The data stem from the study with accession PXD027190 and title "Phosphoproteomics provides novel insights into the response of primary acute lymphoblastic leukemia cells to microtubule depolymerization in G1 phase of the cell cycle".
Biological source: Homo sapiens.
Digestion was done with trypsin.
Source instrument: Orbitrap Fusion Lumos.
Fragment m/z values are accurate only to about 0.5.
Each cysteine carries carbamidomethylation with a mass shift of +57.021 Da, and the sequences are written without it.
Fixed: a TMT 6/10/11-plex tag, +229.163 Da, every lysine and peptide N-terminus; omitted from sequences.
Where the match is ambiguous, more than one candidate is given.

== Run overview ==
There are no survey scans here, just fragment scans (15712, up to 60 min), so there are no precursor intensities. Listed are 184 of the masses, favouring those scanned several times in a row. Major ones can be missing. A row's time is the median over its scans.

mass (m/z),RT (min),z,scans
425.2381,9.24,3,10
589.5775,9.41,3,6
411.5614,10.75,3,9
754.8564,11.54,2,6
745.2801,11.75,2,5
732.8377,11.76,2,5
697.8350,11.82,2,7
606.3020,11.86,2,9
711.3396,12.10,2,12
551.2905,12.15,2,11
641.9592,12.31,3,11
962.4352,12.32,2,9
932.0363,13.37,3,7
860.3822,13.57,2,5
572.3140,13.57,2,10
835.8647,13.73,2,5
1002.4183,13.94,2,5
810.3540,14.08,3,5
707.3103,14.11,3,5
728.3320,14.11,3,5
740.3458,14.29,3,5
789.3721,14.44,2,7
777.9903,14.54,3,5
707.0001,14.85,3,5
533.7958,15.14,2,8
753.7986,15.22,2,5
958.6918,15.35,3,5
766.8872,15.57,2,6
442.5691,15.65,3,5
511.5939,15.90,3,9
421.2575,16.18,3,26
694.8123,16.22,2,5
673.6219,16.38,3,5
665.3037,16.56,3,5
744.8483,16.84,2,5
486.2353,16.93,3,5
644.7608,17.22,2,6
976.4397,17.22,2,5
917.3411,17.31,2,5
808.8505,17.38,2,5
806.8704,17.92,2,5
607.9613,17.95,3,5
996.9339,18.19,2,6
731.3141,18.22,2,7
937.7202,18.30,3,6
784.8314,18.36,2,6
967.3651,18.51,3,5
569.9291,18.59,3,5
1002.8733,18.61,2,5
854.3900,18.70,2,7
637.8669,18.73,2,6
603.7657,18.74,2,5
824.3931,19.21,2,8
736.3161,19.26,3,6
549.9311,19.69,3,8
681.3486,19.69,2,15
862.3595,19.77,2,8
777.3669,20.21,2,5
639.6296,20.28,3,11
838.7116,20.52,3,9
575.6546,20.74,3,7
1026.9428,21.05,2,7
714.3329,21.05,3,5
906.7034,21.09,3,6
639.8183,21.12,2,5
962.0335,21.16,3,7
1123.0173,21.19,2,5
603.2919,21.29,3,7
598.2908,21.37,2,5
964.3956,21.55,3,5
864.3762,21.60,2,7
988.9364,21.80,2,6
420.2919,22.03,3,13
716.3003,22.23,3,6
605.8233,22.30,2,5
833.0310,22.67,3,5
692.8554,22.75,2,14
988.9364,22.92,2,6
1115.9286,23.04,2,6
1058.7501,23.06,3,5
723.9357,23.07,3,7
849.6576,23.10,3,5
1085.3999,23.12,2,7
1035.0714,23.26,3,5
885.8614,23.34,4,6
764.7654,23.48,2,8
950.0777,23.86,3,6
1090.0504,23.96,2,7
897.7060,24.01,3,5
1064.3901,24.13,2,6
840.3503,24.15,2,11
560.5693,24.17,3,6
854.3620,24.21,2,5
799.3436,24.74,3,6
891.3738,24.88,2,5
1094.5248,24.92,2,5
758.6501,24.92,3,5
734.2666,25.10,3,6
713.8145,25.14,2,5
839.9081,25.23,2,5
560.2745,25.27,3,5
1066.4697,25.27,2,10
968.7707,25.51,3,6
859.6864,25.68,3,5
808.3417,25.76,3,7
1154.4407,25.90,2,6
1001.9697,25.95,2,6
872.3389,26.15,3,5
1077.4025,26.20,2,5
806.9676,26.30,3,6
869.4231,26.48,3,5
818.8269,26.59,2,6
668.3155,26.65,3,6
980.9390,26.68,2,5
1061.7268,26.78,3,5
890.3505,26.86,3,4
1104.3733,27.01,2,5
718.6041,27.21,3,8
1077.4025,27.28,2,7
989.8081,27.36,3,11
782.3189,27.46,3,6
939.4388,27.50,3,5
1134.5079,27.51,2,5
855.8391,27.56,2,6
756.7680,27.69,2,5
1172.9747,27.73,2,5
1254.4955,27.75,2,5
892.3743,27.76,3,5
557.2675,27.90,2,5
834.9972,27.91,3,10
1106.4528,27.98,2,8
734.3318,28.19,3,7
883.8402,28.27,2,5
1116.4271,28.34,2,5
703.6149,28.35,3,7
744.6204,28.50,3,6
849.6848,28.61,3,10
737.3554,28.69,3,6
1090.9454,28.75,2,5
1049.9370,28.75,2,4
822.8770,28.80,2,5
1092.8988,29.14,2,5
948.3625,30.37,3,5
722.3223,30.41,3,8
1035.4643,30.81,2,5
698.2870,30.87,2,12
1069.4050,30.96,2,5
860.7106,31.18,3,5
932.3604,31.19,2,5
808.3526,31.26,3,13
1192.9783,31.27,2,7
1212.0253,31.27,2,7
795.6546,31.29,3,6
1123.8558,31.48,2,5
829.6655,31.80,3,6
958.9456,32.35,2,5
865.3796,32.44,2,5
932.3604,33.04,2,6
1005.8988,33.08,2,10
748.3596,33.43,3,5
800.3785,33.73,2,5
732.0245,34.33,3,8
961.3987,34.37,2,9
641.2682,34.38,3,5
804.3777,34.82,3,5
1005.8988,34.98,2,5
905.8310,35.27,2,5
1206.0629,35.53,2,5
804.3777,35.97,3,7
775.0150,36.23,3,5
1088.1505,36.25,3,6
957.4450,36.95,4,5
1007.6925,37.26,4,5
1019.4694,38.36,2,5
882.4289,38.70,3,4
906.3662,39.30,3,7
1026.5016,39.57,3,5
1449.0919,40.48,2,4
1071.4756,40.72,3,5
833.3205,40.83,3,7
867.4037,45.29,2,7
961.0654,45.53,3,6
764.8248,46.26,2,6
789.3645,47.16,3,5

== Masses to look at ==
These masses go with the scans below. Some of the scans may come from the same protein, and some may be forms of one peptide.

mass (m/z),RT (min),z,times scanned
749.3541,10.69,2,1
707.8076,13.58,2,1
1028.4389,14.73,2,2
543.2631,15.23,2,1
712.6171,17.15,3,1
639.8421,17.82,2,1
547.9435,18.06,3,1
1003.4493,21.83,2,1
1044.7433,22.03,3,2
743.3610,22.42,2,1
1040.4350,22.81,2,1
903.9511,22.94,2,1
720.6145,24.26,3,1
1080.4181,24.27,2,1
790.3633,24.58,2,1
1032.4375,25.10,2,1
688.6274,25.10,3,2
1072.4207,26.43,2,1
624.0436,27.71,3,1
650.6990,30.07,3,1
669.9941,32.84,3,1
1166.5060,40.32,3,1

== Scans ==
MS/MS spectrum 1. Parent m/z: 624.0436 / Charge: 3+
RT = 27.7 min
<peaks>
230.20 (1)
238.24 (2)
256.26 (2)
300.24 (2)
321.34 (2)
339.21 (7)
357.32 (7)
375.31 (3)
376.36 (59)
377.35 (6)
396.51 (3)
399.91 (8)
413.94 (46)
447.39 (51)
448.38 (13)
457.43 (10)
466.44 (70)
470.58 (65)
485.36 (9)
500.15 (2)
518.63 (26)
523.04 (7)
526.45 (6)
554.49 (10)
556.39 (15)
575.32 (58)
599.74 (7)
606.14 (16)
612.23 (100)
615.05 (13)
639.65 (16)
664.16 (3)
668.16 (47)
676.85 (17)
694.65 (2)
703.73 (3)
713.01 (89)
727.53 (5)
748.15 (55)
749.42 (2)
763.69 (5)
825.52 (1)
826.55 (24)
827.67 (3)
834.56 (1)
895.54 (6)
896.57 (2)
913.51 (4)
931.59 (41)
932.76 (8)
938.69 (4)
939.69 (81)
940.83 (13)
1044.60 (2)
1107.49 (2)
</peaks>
Assignments:
376.36	y(1)+
447.39	y(2)+
575.32	y(4)+
834.56	y(7)+
931.59	y(8)+
466.44	y(8)++
1044.60	y(9)+
523.04	y(9)++
357.32	b(5)++
826.55	b(6)+
413.94	b(6)++
939.69	b(7)+
470.58	b(7)++
554.49	b(9)++
676.85	b(12)++
748.15	b(14)++
913.51	y(8)-H2O+
457.43	y(8)-H2O++
639.65	b(11)-H2O++
668.16	b(12)-H2O++
377.35	y(1)+ M+1
448.38	y(2)+ M+1
827.67	b(6)+ M+1
932.76	y(8)+ M+1
940.83	b(7)+ M+1
Candidates, best first: {"GALQNIIPASTGAAK": "very strong"}
Source protein: Glyceraldehyde-3-phosphate dehydrogenase (GAPDH, P04406)

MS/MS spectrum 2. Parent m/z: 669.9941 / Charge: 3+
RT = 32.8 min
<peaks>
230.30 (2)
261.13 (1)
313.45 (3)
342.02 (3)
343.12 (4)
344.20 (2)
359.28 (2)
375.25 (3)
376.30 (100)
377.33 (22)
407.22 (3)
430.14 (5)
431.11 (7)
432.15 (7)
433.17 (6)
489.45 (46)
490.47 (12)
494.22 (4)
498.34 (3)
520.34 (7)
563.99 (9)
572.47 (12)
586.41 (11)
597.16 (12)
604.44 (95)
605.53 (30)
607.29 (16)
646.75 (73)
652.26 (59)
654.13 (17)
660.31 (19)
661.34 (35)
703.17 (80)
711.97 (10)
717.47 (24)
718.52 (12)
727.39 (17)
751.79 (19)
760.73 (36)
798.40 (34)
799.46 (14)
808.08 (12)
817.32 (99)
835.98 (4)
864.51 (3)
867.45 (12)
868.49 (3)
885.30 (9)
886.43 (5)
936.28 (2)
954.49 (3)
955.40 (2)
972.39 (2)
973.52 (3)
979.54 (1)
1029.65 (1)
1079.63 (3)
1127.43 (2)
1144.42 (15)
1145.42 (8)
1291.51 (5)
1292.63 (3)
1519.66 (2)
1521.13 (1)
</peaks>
Assignments:
376.30	y(1)+
489.45	y(2)+
604.44	y(3)+
717.47	y(4)+
864.51	y(5)+
979.54	y(6)+
727.39	b(4)+
798.40	b(5)+
885.30	b(6)+
972.39	b(7)+
1144.42	b(9)+
1291.51	b(10)+
646.75	b(10)++
703.17	b(11)++
1519.66	b(12)+
760.73	b(12)++
817.32	b(13)++
586.41	y(3)-H2O+
867.45	b(6)-H2O+
954.49	b(7)-H2O+
563.99	b(9)-H2O++
654.13	b(11)-H3PO4++
808.08	b(13)-H2O++
597.16	y(9)-H2O++ or b(10)-H3PO4++
751.79	b(12)-H2O++ or b(12)-NH3++
377.33	y(1)+ M+1
490.47	y(2)+ M+1
605.53	y(3)+ M+1
718.52	y(4)+ M+1
799.46	b(5)+ M+1
868.49	b(6)-H2O+ M+1
886.43	b(6)+ M+1
1145.42	b(9)+ M+1
1292.63	b(10)+ M+1
Candidates, best first: {"NSS[Phospho]EASSGDFLDLK": "moderate", "NS[Phospho]SEASSGDFLDLK": "very weak"}
Source protein: Jupiter microtubule associated homolog 1 (JPT1, Q9UK76)

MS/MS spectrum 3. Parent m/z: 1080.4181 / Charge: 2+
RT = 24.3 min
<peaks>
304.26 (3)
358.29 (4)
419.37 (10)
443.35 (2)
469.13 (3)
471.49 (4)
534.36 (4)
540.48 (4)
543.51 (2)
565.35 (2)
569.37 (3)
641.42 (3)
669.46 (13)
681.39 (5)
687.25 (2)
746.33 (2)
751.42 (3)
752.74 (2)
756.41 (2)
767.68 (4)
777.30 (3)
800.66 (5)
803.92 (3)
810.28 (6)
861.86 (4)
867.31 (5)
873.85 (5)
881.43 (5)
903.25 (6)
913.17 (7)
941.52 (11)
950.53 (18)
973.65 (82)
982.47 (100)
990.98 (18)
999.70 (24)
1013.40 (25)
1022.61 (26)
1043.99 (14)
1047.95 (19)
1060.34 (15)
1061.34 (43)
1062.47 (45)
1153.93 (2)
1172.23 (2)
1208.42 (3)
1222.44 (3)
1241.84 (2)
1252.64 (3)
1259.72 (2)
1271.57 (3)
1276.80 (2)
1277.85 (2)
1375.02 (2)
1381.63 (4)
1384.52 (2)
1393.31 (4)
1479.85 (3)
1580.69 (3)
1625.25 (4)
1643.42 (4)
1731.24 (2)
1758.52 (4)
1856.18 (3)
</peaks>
Assignments:
304.26	y(2)+
419.37	y(3)+
534.36	y(4)+
681.39	y(5)+
810.28	y(6)+
358.29	b(1)+
471.49	b(2)+
1479.85	b(10)+
1208.42	y(10)-H3PO4+
540.48	b(3)-H3PO4+
669.46	b(4)-H3PO4+
756.41	b(5)-H3PO4+
1252.64	b(9)-H3PO4+
1381.63	b(10)-H3PO4+
443.35	a(2)+
Candidates, best first: {"QLS[Phospho]ESESS[Phospho]LEM[Oxidation]DDER": "very weak", "QLS[Phospho]ESES[Phospho]SLEM[Oxidation]DDER": "very weak", "QLSES[Phospho]ESS[Phospho]LEM[Oxidation]DDER": "very weak", "QLSESES[Phospho]S[Phospho]LEM[Oxidation]DDER": "very weak"}
Source protein: Coiled-coil domain-containing protein 6 (CCDC6, Q16204), if the peptide is right

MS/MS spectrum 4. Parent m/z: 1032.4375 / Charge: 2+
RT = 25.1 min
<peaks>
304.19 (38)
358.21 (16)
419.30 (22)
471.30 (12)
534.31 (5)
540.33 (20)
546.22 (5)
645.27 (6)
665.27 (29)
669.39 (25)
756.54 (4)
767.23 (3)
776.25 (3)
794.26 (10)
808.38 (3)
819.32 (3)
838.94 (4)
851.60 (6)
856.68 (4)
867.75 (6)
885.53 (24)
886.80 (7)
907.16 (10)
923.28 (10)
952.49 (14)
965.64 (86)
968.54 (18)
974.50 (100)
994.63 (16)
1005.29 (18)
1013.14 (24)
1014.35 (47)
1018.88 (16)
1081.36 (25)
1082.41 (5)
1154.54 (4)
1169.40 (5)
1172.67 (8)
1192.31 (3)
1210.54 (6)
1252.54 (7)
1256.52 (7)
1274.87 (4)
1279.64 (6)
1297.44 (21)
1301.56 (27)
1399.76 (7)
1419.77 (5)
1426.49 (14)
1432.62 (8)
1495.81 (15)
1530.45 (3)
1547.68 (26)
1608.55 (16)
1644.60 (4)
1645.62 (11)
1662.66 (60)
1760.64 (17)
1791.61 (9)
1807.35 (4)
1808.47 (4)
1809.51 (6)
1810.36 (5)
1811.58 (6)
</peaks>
Assignments:
304.19	y(2)+
419.30	y(3)+
534.31	y(4)+
665.27	y(5)+
794.26	y(6)+
907.16	y(7)+
994.63	y(8)+
1081.36	y(9)+
1210.54	y(10)+
1297.44	y(11)+
1426.49	y(12)+
358.21	b(1)+
471.30	b(2)+
767.23	b(4)+
1399.76	b(10)+
1530.45	b(11)+
1645.62	b(12)+
1760.64	b(13)+
776.25	y(6)-H2O+
1279.64	y(11)-H2O+
1495.81	y(13)-H3PO4+
1608.55	y(14)-H3PO4+
540.33	b(3)-H3PO4+
669.39	b(4)-H3PO4+
756.54	b(5)-H3PO4+
885.53	b(6)-H3PO4+
965.64	b(6)-H2O+
1172.67	b(9)-H3PO4+
1252.54	b(9)-H2O+
1301.56	b(10)-H3PO4+
1432.62	b(11)-H3PO4+
1547.68	b(12)-H3PO4+
1662.66	b(13)-H3PO4+
1791.61	b(14)-H3PO4+
1082.41	y(9)+ M+1
Candidates, best first: {"QLS[Phospho]ESESSLEMDDER": "very strong"}
Source protein: Coiled-coil domain-containing protein 6 (CCDC6, Q16204)

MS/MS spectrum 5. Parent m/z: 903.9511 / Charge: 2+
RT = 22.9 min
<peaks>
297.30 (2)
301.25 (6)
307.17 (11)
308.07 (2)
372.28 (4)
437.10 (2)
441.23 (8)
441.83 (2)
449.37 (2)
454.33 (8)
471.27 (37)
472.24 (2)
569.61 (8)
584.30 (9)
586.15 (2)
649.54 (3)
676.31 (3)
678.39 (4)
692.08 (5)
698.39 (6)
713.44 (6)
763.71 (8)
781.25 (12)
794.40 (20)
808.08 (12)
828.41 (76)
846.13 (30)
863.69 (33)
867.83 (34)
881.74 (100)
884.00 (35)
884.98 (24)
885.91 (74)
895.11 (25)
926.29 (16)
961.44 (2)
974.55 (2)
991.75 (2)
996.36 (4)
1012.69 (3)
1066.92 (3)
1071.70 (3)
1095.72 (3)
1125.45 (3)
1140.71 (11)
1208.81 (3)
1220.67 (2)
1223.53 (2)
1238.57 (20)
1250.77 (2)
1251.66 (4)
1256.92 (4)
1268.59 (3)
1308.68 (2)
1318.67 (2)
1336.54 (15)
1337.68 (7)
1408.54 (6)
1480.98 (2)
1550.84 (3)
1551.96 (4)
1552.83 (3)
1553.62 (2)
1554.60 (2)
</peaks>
Assignments:
471.27	y(4)+
584.30	y(5)+
794.40	y(7)+
1140.71	y(11)+
1268.59	y(12)+
301.25	b(1)+
372.28	b(2)+
926.29	b(7)+
1223.53	b(10)+
1336.54	b(11)+
454.33	y(4)-NH3+
1251.66	y(12)-NH3+
1337.68	y(13)-H3PO4+
1408.54	y(14)-H3PO4+
441.23	b(3)-H3PO4+
713.44	b(6)-H3PO4+
828.41	b(7)-H3PO4+
996.36	b(8)-NH3+
1125.45	b(10)-H3PO4+
1238.57	b(11)-H3PO4+
1318.67	b(11)-H2O+
1308.68	a(11)+
895.11	parent-H2O++
472.24	y(4)+ M+1
Candidates, best first: {"AAS[Phospho]QGSDSPLLPAQR": "strong", "AASQGSDS[Phospho]PLLPAQR": "very weak"}
Source protein: SH3 and PX domain-containing protein 2A (SH3PXD2A, Q5TCZ1)

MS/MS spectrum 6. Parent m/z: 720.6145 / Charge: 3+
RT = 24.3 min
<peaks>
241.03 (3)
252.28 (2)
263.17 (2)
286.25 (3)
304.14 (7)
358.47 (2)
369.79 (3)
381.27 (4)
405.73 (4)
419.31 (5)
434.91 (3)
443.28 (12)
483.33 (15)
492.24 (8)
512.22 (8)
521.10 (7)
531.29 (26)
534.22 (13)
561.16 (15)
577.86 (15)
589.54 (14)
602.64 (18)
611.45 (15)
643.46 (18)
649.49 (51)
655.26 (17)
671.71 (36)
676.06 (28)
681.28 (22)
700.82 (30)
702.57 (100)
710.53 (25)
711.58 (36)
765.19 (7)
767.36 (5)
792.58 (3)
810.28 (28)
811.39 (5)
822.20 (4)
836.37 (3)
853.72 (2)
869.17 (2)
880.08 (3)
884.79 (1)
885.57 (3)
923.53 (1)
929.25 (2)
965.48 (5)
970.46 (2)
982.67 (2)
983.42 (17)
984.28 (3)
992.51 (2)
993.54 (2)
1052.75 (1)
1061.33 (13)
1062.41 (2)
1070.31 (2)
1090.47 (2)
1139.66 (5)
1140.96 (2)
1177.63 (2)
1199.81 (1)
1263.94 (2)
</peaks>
Compared with scan 4, the neutral mass is about 95.96 Da heavier. Shared peaks include that scan's b(4)+, y(2)+, y(3)+ and y(4)+. Moved by the same mass: that scan's y(8)+ to 1090.47.
Assignments:
304.14	y(2)+
419.31	y(3)+
534.22	y(4)+
681.28	y(5)+
810.28	y(6)+
405.73	y(6)++
1090.47	y(8)+
589.54	y(9)++
767.36	b(4)+
983.42	b(6)+
492.24	b(6)++
676.06	b(9)++
993.54	b(14)++
885.57	b(6)-H3PO4+
965.48	b(6)-H2O+
822.20	b(12)-H3PO4++
880.08	b(13)-H3PO4++
443.28	a(2)+
811.39	y(6)+ M+1
984.28	b(6)+ M+1
Candidates, best first: {"QLS[Phospho]ESESS[Phospho]LEM[Oxidation]DDER": "strong", "QLS[Phospho]ESES[Phospho]SLEM[Oxidation]DDER": "very weak"}
Source protein: Coiled-coil domain-containing protein 6 (CCDC6, Q16204)

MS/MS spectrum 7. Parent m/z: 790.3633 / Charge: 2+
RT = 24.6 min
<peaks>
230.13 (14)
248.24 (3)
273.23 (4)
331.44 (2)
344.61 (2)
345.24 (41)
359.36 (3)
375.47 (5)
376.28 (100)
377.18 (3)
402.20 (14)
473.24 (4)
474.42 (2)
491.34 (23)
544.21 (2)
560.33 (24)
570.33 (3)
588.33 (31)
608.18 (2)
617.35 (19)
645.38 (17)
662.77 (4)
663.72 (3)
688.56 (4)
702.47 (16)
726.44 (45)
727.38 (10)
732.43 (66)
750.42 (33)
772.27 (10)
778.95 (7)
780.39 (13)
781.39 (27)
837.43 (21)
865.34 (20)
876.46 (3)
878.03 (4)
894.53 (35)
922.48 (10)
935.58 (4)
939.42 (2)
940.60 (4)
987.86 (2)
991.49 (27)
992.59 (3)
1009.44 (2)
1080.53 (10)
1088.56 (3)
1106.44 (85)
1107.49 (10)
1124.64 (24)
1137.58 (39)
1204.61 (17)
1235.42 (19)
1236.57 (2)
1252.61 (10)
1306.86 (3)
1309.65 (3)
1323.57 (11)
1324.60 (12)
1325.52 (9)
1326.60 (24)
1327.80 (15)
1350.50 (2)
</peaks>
Assignments:
376.28	y(1)+
491.34	y(2)+
935.58	y(6)+
1235.42	y(9)+
345.24	b(1)+
402.20	b(2)+
588.33	b(3)+
645.38	b(4)+
702.47	b(5)+
865.34	b(6)+
922.48	b(7)+
1204.61	b(9)+
359.36	y(1)-NH3+
473.24	y(2)-H2O+
780.39	y(5)-H3PO4+
837.43	y(6)-H3PO4+
894.53	y(7)-H3PO4+
1080.53	y(8)-H3PO4+
1137.58	y(9)-H3PO4+
570.33	b(3)-H2O+
991.49	b(8)-H3PO4+
1106.44	b(9)-H3PO4+
560.33	a(3)+ or y(3)-H3PO4+
617.35	y(4)-H3PO4+ or a(4)+
781.39	parent-H2O++
377.18	y(1)+ M+1
1107.49	b(9)-H3PO4+ M+1
1236.57	y(9)+ M+1
Candidates, best first: {"DGWGGYGS[Phospho]DK": "very strong"}
Source protein: Scaffold attachment factor B1 (SAFB, Q15424) (or a close relative)

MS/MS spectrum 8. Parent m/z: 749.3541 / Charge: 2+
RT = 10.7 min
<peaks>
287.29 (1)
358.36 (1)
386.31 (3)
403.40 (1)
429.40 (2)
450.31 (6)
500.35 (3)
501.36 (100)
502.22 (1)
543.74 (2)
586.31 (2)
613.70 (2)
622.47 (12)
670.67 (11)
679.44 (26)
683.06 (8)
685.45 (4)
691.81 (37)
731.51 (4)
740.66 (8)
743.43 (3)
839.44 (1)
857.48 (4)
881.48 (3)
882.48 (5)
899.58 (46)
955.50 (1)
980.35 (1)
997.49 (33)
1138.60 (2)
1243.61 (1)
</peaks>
Assignments:
997.49	y(8)+
287.29	b(1)+
386.31	b(2)+
501.36	b(3)+
955.50	b(7)+
882.48	y(7)-H2O+
899.58	y(8)-H3PO4+
450.31	y(8)-H3PO4++
1138.60	b(9)-H3PO4+
613.70	b(10)-H3PO4++
358.36	a(2)+
740.66	parent-H2O++
502.22	b(3)+ M+1
Candidates, best first: {"GVDPNSRNS[Phospho]SR": "weak", "GVDPNSRNSS[Phospho]R": "very weak"}
Source protein: Jupiter microtubule associated homolog 1 (JPT1, Q9UK76)

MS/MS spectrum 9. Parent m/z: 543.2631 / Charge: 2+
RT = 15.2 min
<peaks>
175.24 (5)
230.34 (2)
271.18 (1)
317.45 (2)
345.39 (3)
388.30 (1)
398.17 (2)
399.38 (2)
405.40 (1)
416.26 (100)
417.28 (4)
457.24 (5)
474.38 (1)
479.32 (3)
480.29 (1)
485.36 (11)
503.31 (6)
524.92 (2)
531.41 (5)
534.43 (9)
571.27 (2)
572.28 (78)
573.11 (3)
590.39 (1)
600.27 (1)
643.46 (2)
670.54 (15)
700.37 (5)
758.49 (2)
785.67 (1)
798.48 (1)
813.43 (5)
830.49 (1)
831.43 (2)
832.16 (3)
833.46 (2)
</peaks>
Assignments:
175.24	y(1)+
345.39	y(3)+
416.26	y(4)+
531.41	y(5)+
670.54	b(4)+
457.24	b(3)-H3PO4+
572.28	b(4)-H3PO4+
643.46	b(5)-H3PO4+
700.37	b(6)-H3PO4+
813.43	b(7)-H3PO4+
534.43	parent-H2O++
417.28	y(4)+ M+1
573.11	b(4)-H3PO4+ M+1
Candidates, best first: {"SAS[Phospho]DAGIR": "very strong"}
Source protein: SH3 and PX domain-containing protein 2A (SH3PXD2A, Q5TCZ1)

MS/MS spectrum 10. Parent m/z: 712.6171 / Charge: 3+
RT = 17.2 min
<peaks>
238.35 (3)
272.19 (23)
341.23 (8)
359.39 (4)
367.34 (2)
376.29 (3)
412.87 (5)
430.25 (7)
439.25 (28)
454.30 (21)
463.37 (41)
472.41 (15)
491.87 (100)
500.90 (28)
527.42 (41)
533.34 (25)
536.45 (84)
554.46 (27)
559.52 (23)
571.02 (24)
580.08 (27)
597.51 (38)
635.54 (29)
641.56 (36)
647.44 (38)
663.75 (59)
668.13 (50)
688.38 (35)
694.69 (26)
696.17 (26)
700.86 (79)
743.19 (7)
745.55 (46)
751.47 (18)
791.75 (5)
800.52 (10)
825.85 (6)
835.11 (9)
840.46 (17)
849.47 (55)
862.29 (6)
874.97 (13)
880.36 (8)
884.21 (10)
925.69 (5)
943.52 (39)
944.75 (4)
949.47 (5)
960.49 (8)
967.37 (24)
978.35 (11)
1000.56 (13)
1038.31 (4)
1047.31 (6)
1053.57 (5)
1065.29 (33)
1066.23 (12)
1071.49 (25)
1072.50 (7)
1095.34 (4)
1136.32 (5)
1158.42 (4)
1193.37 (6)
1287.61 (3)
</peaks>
Assignments:
272.19	y(2)+
439.25	y(3)+
554.46	y(4)+
978.35	y(7)+
1065.29	y(8)+
533.34	y(8)++
1136.32	y(9)+
1193.37	y(10)+
597.51	y(10)++
696.17	y(12)++
359.39	b(1)+
430.25	b(2)+
559.52	b(3)+
688.38	b(4)+
745.55	b(5)+
943.52	b(7)+
472.41	b(7)++
1000.56	b(8)+
500.90	b(8)++
1071.49	b(9)+
536.45	b(9)++
1158.42	b(10)+
580.08	b(10)++
1287.61	b(11)+
341.23	y(3)-H3PO4+
751.47	y(6)-H3PO4+
376.29	y(6)-H3PO4++
880.36	y(7)-H3PO4+
960.49	y(7)-H2O+
967.37	y(8)-H3PO4+
1047.31	y(8)-H2O+
1038.31	y(9)-H3PO4+
1095.34	y(10)-H3PO4+
491.87	b(8)-H2O++
1053.57	b(9)-H2O+
527.42	b(9)-H2O++
571.02	b(10)-H2O++
635.54	b(11)-H2O++
743.19	b(13)-H3PO4++
800.52	b(14)-H3PO4++
884.21	b(15)-H3PO4++
647.44	y(12)-H3PO4++ or y(11)++
840.46	y(16)-H3PO4++ or b(14)-H2O++
849.47	b(14)++ or y(6)+
1066.23	y(8)+ M+1
1072.50	b(9)+ M+1
Candidates, best first: {"EAEEGPTGASES[Phospho]QDS[Phospho]PR": "very strong"}
Source protein: SH3 and PX domain-containing protein 2A (SH3PXD2A, Q5TCZ1)

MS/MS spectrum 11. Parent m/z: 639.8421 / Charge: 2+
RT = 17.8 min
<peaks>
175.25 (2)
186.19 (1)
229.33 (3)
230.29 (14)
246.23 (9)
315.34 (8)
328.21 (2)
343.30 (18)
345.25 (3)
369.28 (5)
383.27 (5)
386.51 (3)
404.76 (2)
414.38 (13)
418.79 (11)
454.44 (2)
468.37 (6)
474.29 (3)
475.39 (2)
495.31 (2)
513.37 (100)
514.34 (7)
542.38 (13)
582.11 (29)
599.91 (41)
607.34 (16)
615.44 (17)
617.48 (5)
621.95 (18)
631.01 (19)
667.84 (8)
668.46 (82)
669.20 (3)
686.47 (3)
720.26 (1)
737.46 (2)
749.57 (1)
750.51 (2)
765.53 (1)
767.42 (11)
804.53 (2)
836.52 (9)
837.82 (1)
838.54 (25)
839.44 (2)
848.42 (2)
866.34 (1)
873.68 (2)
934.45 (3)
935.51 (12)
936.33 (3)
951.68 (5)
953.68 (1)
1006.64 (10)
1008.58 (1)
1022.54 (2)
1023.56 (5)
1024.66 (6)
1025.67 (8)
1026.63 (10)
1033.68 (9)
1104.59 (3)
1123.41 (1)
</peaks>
Assignments:
175.25	y(1)+
246.23	y(2)+
345.25	y(3)+
513.37	y(5)+
737.46	y(7)+
369.28	y(7)++
343.30	b(1)+
414.38	b(2)+
542.38	b(3)+
934.45	b(7)+
1033.68	b(8)+
1104.59	b(9)+
229.33	y(2)-NH3+
767.42	y(8)-H3PO4+
838.54	y(9)-H3PO4+
668.46	b(5)-H3PO4+
765.53	b(6)-H3PO4+
836.52	b(7)-H3PO4+
935.51	b(8)-H3PO4+
1006.64	b(9)-H3PO4+
315.34	a(1)+
631.01	parent-H2O++
839.44	y(9)-H3PO4+ M+1
936.33	b(8)-H3PO4+ M+1
Candidates, best first: {"LAQGS[Phospho]PAVAR": "very strong"}
Source protein: SH3 and PX domain-containing protein 2A (SH3PXD2A, Q5TCZ1)

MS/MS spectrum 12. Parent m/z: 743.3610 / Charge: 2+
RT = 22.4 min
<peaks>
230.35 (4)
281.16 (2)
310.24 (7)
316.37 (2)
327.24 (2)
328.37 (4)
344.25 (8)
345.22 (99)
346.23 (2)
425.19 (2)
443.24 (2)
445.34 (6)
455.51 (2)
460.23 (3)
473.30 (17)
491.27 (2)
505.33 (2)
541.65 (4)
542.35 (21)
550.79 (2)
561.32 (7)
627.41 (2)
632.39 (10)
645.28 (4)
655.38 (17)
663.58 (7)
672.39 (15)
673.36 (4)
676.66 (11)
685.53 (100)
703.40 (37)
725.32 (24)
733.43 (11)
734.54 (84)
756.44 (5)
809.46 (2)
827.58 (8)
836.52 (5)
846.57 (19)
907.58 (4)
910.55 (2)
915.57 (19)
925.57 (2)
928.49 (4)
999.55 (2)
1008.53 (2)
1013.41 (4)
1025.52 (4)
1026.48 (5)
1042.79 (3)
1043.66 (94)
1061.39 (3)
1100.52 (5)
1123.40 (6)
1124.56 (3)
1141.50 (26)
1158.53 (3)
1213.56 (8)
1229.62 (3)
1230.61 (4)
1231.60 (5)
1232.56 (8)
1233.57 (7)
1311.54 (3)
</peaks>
Assignments:
345.22	y(3)+
460.23	y(4)+
561.32	y(5)+
632.39	y(6)+
733.43	y(7)+
846.57	y(8)+
1013.41	y(9)+
344.25	b(1)+
473.30	b(2)+
1026.48	b(7)+
1141.50	b(8)+
1311.54	b(10)+
327.24	y(3)-H2O+
443.24	y(4)-NH3+
915.57	y(9)-H3PO4+
542.35	b(3)-H3PO4+
655.38	b(4)-H3PO4+
756.44	b(5)-H3PO4+
836.52	b(5)-H2O+
827.58	b(6)-H3PO4+
907.58	b(6)-H2O+
928.49	b(7)-H3PO4+
1008.53	b(7)-H2O+
1043.66	b(8)-H3PO4+
1100.52	b(9)-H3PO4+
1213.56	b(10)-H3PO4+
445.34	a(2)+
725.32	a(4)+
734.54	parent-H2O++
Candidates, best first: {"NES[Phospho]LTATDGLR": "very strong"}
Source protein: SH3 and PX domain-containing protein 2A (SH3PXD2A, Q5TCZ1)

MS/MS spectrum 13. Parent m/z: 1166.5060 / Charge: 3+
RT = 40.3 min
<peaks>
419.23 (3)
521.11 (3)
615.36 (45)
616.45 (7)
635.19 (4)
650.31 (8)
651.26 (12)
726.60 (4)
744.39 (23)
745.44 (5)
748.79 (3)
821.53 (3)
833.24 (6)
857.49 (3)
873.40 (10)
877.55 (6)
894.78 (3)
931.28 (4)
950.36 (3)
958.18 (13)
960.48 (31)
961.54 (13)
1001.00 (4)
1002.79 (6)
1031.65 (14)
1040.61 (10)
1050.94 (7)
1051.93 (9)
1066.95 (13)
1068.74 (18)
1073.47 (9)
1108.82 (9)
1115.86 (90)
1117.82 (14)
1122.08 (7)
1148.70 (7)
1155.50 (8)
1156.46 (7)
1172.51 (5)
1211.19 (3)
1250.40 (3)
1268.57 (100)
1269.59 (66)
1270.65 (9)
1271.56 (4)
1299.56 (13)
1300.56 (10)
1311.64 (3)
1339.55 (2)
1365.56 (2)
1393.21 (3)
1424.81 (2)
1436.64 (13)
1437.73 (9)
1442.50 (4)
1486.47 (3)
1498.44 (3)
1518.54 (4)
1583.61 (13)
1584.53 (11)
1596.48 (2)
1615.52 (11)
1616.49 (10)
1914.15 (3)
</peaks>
Assignments:
419.23	y(3)+
615.36	y(5)+
744.39	y(6)+
873.40	y(7)+
960.48	y(8)+
1073.47	y(9)+
1299.56	y(11)+
650.31	y(11)++
958.18	y(16)++
1031.65	y(17)++
1066.95	y(18)++
1115.86	y(19)++
651.26	b(3)+
1040.61	b(6)+
1155.50	b(7)+
1268.57	b(8)+
1365.56	b(9)+
1436.64	b(10)+
1583.61	b(11)+
1148.70	b(17)++
1050.94	b(16)-H3PO4++
1393.21	b(22)-H3PO4++
616.45	y(5)+ M+1
745.44	y(6)+ M+1
961.54	y(8)+ M+1
1156.46	b(7)+ M+1
1300.56	y(11)+ M+1
1437.73	b(10)+ M+1
1584.53	b(11)+ M+1
Candidates, best first: {"YEEPEYDIPAFGFDS[Phospho]EPELSEEPVEDR": "very strong"}
Source protein: SH3 and PX domain-containing protein 2A (SH3PXD2A, Q5TCZ1)

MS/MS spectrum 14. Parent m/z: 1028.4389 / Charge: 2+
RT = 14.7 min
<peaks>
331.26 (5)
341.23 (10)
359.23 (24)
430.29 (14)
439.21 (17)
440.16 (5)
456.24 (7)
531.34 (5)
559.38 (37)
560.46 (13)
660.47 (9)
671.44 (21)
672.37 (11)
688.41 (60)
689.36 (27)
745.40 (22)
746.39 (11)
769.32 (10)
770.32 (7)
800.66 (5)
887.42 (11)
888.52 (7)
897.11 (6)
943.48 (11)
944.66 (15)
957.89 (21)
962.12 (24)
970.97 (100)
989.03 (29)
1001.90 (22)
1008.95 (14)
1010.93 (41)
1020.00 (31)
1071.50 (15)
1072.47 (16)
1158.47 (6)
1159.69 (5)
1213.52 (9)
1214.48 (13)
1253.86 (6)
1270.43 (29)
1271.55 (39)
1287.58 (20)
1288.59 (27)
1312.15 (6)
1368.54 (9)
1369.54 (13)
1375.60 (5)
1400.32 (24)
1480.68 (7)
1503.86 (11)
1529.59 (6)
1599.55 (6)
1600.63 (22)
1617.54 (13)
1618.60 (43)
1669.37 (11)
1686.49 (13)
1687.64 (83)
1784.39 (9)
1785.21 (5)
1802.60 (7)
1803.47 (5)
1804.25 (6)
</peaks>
Compared with scan 10, the neutral mass is about 79.97 Da lighter. Recurring here: scan 10's b(3)+, b(4)+, b(5)+, b(7)+, b(9)+, b(10)+, b(11)+ and y(3)+.
Assignments:
439.21	y(3)+
769.32	y(6)+
1214.48	y(11)+
1368.54	y(13)+
359.23	b(1)+
430.29	b(2)+
559.38	b(3)+
688.41	b(4)+
745.40	b(5)+
943.48	b(7)+
1071.50	b(9)+
1158.47	b(10)+
1287.58	b(11)+
341.23	y(3)-H3PO4+
456.24	y(4)-H3PO4+
671.44	y(6)-H3PO4+
887.42	y(8)-H3PO4+
1213.52	y(12)-H3PO4+
1480.68	y(14)-NH3+
800.66	y(16)-H3PO4++
1600.63	b(14)-NH3+
331.26	a(1)+
531.34	a(3)+
660.47	a(4)+
440.16	y(3)+ M+1
560.46	b(3)+ M+1
672.37	y(6)-H3PO4+ M+1
689.36	b(4)+ M+1
746.39	b(5)+ M+1
888.52	y(8)-H3PO4+ M+1
Candidates, best first: {"EAEEGPTGASESQDS[Phospho]PR": "very strong"}
Source protein: SH3 and PX domain-containing protein 2A (SH3PXD2A, Q5TCZ1)

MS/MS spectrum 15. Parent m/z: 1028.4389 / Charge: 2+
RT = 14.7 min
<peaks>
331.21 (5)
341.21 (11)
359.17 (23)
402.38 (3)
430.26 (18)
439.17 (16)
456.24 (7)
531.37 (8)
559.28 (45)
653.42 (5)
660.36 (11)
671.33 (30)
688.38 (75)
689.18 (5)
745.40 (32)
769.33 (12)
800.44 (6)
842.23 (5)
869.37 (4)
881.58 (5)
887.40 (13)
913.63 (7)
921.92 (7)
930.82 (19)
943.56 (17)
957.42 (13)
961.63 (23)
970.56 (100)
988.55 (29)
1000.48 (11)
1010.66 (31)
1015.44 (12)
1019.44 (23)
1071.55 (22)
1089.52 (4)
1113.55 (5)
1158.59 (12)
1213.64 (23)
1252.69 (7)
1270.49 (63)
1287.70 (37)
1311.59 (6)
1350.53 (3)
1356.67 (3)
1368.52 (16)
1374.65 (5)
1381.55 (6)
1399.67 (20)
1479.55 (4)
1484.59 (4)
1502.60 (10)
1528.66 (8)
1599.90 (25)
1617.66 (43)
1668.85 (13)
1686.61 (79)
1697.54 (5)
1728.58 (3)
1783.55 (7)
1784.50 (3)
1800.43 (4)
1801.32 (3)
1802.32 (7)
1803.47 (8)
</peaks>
The same precursor as scan 14 and at about the same time. Shared peaks include scan 14's b(5)+, b(7)+, b(9)+, b(10)+, b(11)+, y(3)+, y(6)+ and y(13)+.
Assignments:
439.17	y(3)+
769.33	y(6)+
1113.55	y(10)+
1311.59	y(12)+
1368.52	y(13)+
1697.54	y(16)+
359.17	b(1)+
430.26	b(2)+
559.28	b(3)+
688.38	b(4)+
745.40	b(5)+
943.56	b(7)+
1000.48	b(8)+
1071.55	b(9)+
1158.59	b(10)+
1287.70	b(11)+
1374.65	b(12)+
1502.60	b(13)+
1617.66	b(14)+
341.21	y(3)-H3PO4+
456.24	y(4)-H3PO4+
671.33	y(6)-H3PO4+
800.44	y(7)-H3PO4+
887.40	y(8)-H3PO4+
1015.44	y(10)-H3PO4+
1213.64	y(12)-H3PO4+
1270.49	y(13)-H3PO4+
1350.53	y(13)-H2O+
1399.67	y(14)-H3PO4+
1479.55	y(14)-H2O+
1528.66	y(15)-H3PO4+
1356.67	b(12)-H2O+
1484.59	b(13)-H2O+
1686.61	b(15)-H3PO4+
331.21	a(1)+
402.38	a(2)+
531.37	a(3)+
660.36	a(4)+
1019.44	parent-H2O++
Candidates, best first: {"EAEEGPTGASESQDS[Phospho]PR": "very strong"}
Source protein: SH3 and PX domain-containing protein 2A (SH3PXD2A, Q5TCZ1)

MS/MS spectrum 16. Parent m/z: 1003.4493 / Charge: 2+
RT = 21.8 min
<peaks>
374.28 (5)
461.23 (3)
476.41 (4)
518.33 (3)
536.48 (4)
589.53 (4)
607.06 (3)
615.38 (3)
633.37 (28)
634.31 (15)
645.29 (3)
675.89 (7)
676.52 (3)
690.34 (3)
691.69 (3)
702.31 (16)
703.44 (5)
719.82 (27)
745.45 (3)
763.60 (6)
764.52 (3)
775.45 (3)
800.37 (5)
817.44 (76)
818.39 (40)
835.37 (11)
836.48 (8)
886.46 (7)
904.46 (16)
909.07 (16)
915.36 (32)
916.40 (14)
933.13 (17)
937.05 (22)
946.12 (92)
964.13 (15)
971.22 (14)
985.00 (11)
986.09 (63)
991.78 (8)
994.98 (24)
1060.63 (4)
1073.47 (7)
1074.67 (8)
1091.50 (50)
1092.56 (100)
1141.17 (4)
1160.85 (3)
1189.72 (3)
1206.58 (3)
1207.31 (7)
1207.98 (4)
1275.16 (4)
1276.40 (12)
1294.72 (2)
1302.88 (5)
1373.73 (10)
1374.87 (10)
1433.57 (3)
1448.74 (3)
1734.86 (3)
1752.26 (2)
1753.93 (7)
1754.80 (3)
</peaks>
Assignments:
476.41	y(4)+
589.53	y(5)+
676.52	y(6)+
763.60	y(7)+
1091.50	y(11)+
1206.58	y(12)+
1373.73	y(13)+
374.28	b(2)+
461.23	b(3)+
518.33	b(4)+
633.37	b(5)+
800.37	b(6)+
915.36	b(7)+
745.45	y(7)-H2O+
1073.47	y(11)-H2O+
1074.67	y(11)-NH3+
1189.72	y(12)-NH3+
615.38	b(5)-H2O+
702.31	b(6)-H3PO4+
817.44	b(7)-H3PO4+
904.46	b(8)-H3PO4+
634.31	b(5)+ M+1
703.44	b(6)-H3PO4+ M+1
764.52	y(7)+ M+1
818.39	b(7)-H3PO4+ M+1
916.40	b(7)+ M+1
1374.87	y(13)+ M+1
Candidates, best first: {"GSSGDS[Phospho]DSPGSSSLSLTR": "strong"}
Source protein: SH3 and PX domain-containing protein 2A (SH3PXD2A, Q5TCZ1)

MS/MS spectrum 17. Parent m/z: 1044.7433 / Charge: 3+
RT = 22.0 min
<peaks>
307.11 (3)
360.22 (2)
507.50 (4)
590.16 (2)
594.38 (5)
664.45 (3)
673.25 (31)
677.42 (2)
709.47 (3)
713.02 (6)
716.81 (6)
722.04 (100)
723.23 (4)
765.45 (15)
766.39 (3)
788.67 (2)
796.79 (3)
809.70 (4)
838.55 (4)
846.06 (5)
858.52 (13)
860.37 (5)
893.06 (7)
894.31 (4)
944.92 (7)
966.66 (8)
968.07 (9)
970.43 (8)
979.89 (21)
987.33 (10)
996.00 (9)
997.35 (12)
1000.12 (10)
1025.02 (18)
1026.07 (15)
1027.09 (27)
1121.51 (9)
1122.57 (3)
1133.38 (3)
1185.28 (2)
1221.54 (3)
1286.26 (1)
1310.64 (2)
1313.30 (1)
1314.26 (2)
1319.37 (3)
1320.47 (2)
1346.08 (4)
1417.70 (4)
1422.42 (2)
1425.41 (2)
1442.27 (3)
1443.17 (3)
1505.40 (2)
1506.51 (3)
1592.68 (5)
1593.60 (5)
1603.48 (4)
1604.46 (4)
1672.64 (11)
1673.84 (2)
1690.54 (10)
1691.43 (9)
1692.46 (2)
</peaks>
Assignments:
594.38	y(5)+
709.47	y(6)+
838.55	y(7)+
966.66	y(8)+
1133.38	y(9)+
722.04	y(12)++
765.45	y(13)++
858.52	y(15)++
677.42	b(5)+
1121.51	b(10)+
1417.70	b(12)+
1603.48	b(14)+
1690.54	b(15)+
809.70	y(15)-H3PO4++
997.35	y(17)-H2O++
1592.68	b(15)-H3PO4+
1672.64	b(15)-H2O+
796.79	b(15)-H3PO4++
673.25	y(11)++ or y(12)-H3PO4++
1122.57	b(10)+ M+1
1593.60	b(15)-H3PO4+ M+1
1604.46	b(14)+ M+1
1673.84	b(15)-H2O+ M+1
1691.43	b(15)+ M+1
Candidates, best first: {"GTSDSSSGNVS[Phospho]EGESPPDS[Phospho]QEDSFQGR": "weak", "GTSDSS[Phospho]SGNVSEGESPPDS[Phospho]QEDSFQGR": "very weak", "GTSDSSS[Phospho]GNVSEGESPPDS[Phospho]QEDSFQGR": "very weak", "GTSDS[Phospho]SSGNVSEGESPPDS[Phospho]QEDSFQGR": "very weak"}
Source protein: PHD finger protein 10 (PHF10, Q8WUB8)

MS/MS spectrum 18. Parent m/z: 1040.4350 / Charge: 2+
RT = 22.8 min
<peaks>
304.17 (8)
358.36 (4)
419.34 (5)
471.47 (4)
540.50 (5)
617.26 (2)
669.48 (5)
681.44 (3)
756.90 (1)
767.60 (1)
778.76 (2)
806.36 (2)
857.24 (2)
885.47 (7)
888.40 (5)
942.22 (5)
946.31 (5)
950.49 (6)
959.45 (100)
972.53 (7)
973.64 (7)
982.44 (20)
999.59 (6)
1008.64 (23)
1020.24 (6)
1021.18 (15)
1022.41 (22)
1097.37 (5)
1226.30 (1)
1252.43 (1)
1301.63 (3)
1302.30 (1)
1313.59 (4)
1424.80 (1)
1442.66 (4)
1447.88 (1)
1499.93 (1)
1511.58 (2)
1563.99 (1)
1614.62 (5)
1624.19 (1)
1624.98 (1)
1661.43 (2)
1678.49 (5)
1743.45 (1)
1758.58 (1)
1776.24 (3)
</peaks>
Relative to scan 6, this peptide measures about 79.97 Da lighter. Recurring here: that scan's y(2)+, y(3)+ and y(5)+.
Assignments:
304.17	y(2)+
419.34	y(3)+
681.44	y(5)+
1097.37	y(9)+
1313.59	y(11)+
1442.66	y(12)+
358.36	b(1)+
471.47	b(2)+
1511.58	y(13)-H3PO4+
540.50	b(3)-H3PO4+
669.48	b(4)-H3PO4+
885.47	b(6)-H3PO4+
972.53	b(7)-H3PO4+
1301.63	b(10)-H3PO4+
1563.99	b(12)-H3PO4+
Candidates, best first: {"QLS[Phospho]ESESSLEM[Oxidation]DDER": "very strong"}
Source protein: Coiled-coil domain-containing protein 6 (CCDC6, Q16204)

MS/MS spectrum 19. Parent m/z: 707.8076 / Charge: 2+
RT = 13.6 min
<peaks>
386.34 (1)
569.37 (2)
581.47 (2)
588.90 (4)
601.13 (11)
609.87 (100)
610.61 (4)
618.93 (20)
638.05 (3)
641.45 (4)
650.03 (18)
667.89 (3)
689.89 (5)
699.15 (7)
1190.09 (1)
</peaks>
Assignments:
386.34	b(1)+
569.37	b(3)-H3PO4+
650.03	b(3)-NH3+ or y(6)-H3PO4+
Candidates, best first: {"RNS[Phospho]S[Phospho]FSTAR": "weak", "RNS[Phospho]SFS[Phospho]TAR": "very weak", "RNS[Phospho]SFST[Phospho]AR": "very weak", "RNSS[Phospho]FS[Phospho]TAR": "very weak"}
Source protein: SH3 and PX domain-containing protein 2A (SH3PXD2A, Q5TCZ1)

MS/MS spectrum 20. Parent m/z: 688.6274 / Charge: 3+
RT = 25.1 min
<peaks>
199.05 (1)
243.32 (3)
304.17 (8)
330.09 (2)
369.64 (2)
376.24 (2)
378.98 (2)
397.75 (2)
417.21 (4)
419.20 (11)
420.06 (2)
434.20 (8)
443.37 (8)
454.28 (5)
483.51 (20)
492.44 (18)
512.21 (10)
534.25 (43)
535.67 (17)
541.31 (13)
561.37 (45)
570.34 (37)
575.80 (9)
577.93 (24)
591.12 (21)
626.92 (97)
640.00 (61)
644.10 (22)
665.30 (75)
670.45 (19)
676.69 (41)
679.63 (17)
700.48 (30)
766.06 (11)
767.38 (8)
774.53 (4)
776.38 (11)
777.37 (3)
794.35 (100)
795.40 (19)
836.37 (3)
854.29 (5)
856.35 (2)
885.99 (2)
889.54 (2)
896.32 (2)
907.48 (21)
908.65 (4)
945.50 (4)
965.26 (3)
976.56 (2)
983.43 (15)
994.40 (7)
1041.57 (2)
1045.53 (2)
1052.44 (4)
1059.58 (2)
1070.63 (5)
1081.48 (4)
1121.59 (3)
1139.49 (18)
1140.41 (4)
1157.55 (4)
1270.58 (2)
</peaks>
Same neutral mass as scan 4, at another charge and at about the same time. Shared peaks include scan 4's y(2)+, y(3)+, y(4)+, y(5)+, y(6)+, y(7)+, y(8)+ and y(9)+.
Assignments:
304.17	y(2)+
419.20	y(3)+
534.25	y(4)+
665.30	y(5)+
794.35	y(6)+
397.75	y(6)++
907.48	y(7)+
994.40	y(8)+
1081.48	y(9)+
541.31	y(9)++
767.38	b(4)+
983.43	b(6)+
492.44	b(6)++
1070.63	b(7)+
535.67	b(7)++
1157.55	b(8)+
1270.58	b(9)+
700.48	b(10)++
766.06	b(11)++
945.50	b(14)++
776.38	y(6)-H2O+
836.37	b(5)-H2O+
1052.44	b(7)-H2O+
1059.58	b(8)-H3PO4+
1139.49	b(8)-H2O+
570.34	b(8)-H2O++
626.92	b(9)-H2O++
774.53	b(12)-H3PO4++
443.37	a(2)+
420.06	y(3)+ M+1
795.40	y(6)+ M+1
908.65	y(7)+ M+1
1140.41	b(8)-H2O+ M+1
Candidates, best first: {"QLS[Phospho]ESESSLEMDDER": "strong"}
Source protein: Coiled-coil domain-containing protein 6 (CCDC6, Q16204)

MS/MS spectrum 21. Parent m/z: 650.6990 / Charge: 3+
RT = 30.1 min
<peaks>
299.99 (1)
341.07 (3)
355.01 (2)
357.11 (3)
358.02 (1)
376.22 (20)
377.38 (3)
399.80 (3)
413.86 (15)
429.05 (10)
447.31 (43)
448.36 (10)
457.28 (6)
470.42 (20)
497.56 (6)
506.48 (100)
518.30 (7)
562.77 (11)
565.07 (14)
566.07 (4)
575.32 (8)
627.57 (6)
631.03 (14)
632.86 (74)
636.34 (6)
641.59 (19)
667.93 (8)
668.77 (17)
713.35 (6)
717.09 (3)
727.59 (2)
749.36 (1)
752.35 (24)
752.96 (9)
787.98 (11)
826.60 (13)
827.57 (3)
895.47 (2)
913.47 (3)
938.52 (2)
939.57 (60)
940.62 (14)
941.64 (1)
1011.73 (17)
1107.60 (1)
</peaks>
Relative to scan 1, this peptide measures about 79.97 Da heavier. Recurring here: that scan's b(6)+, b(6)++, b(7)+, b(7)++, y(1)+, y(2)+ and y(4)+. Shifted by that mass, divided by the ion's charge: scan 1's b(12)++ to 717.09, y(8)++ to 506.48, y(9)++ to 562.77.
Assignments:
376.22	y(1)+
447.31	y(2)+
518.30	y(3)+
575.32	y(4)+
506.48	y(8)++
562.77	y(9)++
713.35	b(5)+
826.60	b(6)+
413.86	b(6)++
939.57	b(7)+
470.42	b(7)++
717.09	b(12)++
752.35	b(13)++
913.47	y(8)-H3PO4+
457.28	y(8)-H3PO4++
627.57	y(11)-H3PO4++
667.93	b(12)-H3PO4++ or y(11)-NH3++
787.98	b(14)++ or y(13)-H2O++
377.38	y(1)+ M+1
448.36	y(2)+ M+1
827.57	b(6)+ M+1
940.62	b(7)+ M+1
Candidates, best first: {"GALQNIIPAS[Phospho]TGAAK": "moderate", "GALQNIIPAST[Phospho]GAAK": "very weak"}
Source protein: Glyceraldehyde-3-phosphate dehydrogenase (GAPDH, P04406)

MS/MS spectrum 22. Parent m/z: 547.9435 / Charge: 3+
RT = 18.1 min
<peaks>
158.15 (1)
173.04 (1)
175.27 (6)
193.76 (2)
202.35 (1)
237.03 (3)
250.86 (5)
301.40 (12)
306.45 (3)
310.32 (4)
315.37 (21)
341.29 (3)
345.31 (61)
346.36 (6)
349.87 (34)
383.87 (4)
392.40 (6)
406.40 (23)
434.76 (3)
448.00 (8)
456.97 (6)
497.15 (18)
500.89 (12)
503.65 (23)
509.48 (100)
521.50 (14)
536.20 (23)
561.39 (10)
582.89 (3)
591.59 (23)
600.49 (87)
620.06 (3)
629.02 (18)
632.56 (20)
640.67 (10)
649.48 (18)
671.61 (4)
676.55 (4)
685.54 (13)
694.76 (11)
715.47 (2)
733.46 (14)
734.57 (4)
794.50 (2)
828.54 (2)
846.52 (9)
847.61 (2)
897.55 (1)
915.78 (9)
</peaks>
Compared with scan 12, this peptide measures about 156.10 Da heavier. Shared peaks include that scan's y(3)+, y(5)+, y(7)+ and y(8)+.
Assignments:
175.27	y(1)+
345.31	y(3)+
561.39	y(5)+
733.46	y(7)+
846.52	y(8)+
250.86	b(2)++
315.37	b(3)++
649.48	b(9)++
715.47	y(7)-H2O+
349.87	b(4)-H3PO4++
406.40	b(5)-H3PO4++
456.97	b(6)-H3PO4++
582.89	b(8)-H2O++
600.49	b(9)-H3PO4++
685.54	b(11)-H3PO4++
629.02	y(11)++ or b(10)-H3PO4++
847.61	y(8)+ M+1
Candidates, best first: {"RNES[Phospho]LTATDGLR": "very strong"}
Source protein: SH3 and PX domain-containing protein 2A (SH3PXD2A, Q5TCZ1)

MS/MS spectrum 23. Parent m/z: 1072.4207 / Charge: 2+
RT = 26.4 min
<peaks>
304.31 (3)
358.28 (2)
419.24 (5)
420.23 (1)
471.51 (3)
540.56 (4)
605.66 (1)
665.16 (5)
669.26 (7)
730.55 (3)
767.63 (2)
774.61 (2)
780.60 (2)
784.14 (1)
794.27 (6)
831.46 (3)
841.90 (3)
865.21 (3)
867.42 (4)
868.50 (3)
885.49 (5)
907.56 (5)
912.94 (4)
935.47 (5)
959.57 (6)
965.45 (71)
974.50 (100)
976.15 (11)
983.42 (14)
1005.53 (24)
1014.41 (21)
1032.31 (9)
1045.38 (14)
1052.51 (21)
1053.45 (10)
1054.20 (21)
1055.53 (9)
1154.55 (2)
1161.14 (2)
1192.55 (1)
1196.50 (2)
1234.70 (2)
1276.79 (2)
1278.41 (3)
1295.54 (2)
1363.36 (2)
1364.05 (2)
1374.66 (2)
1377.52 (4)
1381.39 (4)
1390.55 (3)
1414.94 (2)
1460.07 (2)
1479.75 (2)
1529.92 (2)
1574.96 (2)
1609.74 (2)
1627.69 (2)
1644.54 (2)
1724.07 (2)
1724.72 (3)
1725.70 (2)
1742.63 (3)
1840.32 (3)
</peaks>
Compared with scan 4, the neutral mass is about 79.97 Da heavier. Shared peaks include that scan's b(1)+, b(2)+, y(2)+, y(3)+, y(5)+ and y(6)+. Moved by the same mass: scan 4's y(11)+ to 1377.52.
Assignments:
304.31	y(2)+
419.24	y(3)+
665.16	y(5)+
794.27	y(6)+
1377.52	y(11)+
358.28	b(1)+
471.51	b(2)+
983.42	b(6)+
1192.55	y(10)-H3PO4+
669.26	b(4)-H3PO4+
885.49	b(6)-H3PO4+
965.45	b(6)-H2O+
1052.51	b(7)-H2O+
1627.69	b(12)-H3PO4+
1742.63	b(13)-H3PO4+
420.23	y(3)+ M+1
Candidates, best first: {"QLS[Phospho]ESESS[Phospho]LEMDDER": "moderate", "QLS[Phospho]ESES[Phospho]SLEMDDER": "very weak"}
Source protein: Coiled-coil domain-containing protein 6 (CCDC6, Q16204)

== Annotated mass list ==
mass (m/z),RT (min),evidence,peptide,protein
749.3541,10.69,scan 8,GVDPNSRNS[Phospho]SR (site uncertain),JPT1
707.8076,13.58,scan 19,RNS[Phospho]S[Phospho]FSTAR (site uncertain),SH3PXD2A
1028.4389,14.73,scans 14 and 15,EAEEGPTGASESQDS[Phospho]PR,SH3PXD2A
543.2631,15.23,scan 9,SAS[Phospho]DAGIR,SH3PXD2A
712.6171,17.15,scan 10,EAEEGPTGASES[Phospho]QDS[Phospho]PR,SH3PXD2A
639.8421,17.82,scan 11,LAQGS[Phospho]PAVAR,SH3PXD2A
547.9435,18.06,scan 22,RNES[Phospho]LTATDGLR,SH3PXD2A
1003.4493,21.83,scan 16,GSSGDS[Phospho]DSPGSSSLSLTR,SH3PXD2A
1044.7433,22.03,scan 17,GTSDSSSGNVS[Phospho]EGESPPDS[Phospho]QEDSFQGR (site uncertain),PHF10
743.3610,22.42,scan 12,NES[Phospho]LTATDGLR,SH3PXD2A
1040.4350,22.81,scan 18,QLS[Phospho]ESESSLEM[Oxidation]DDER,CCDC6
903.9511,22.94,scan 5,AAS[Phospho]QGSDSPLLPAQR (site uncertain),SH3PXD2A
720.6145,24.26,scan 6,QLS[Phospho]ESESS[Phospho]LEM[Oxidation]DDER (site uncertain),CCDC6
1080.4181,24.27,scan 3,QLS[Phospho]ESESS[Phospho]LEM[Oxidation]DDER (only a guess),"CCDC6, if the peptide is right"
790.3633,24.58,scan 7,DGWGGYGS[Phospho]DK,SAFB (or a close relative)
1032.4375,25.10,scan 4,QLS[Phospho]ESESSLEMDDER,CCDC6
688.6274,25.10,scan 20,QLS[Phospho]ESESSLEMDDER,CCDC6
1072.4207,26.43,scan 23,QLS[Phospho]ESESS[Phospho]LEMDDER (site uncertain),CCDC6
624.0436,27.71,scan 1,GALQNIIPASTGAAK,GAPDH
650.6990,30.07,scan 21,GALQNIIPAS[Phospho]TGAAK (site uncertain),GAPDH
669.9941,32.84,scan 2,NSS[Phospho]EASSGDFLDLK (site uncertain),JPT1
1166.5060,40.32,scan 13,YEEPEYDIPAFGFDS[Phospho]EPELSEEPVEDR,SH3PXD2A

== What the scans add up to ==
- Scans 2 and 8: 2 peptides of Jupiter microtubule associated homolog 1 (JPT1, Q9UK76). These scans cover residues 9-19 and 86-99 of its 154 residues.
- Scans 5, 9, 10, 11, 12, 13, 14, 15, 16, 19 and 22: 9 peptides of SH3 and PX domain-containing protein 2A (SH3PXD2A, Q5TCZ1). These scans cover residues 402-411, 533-549, 553-579, 637-654, 722-729, 999-1010, 1014-1022 and 1036-1050 of its 1133 residues.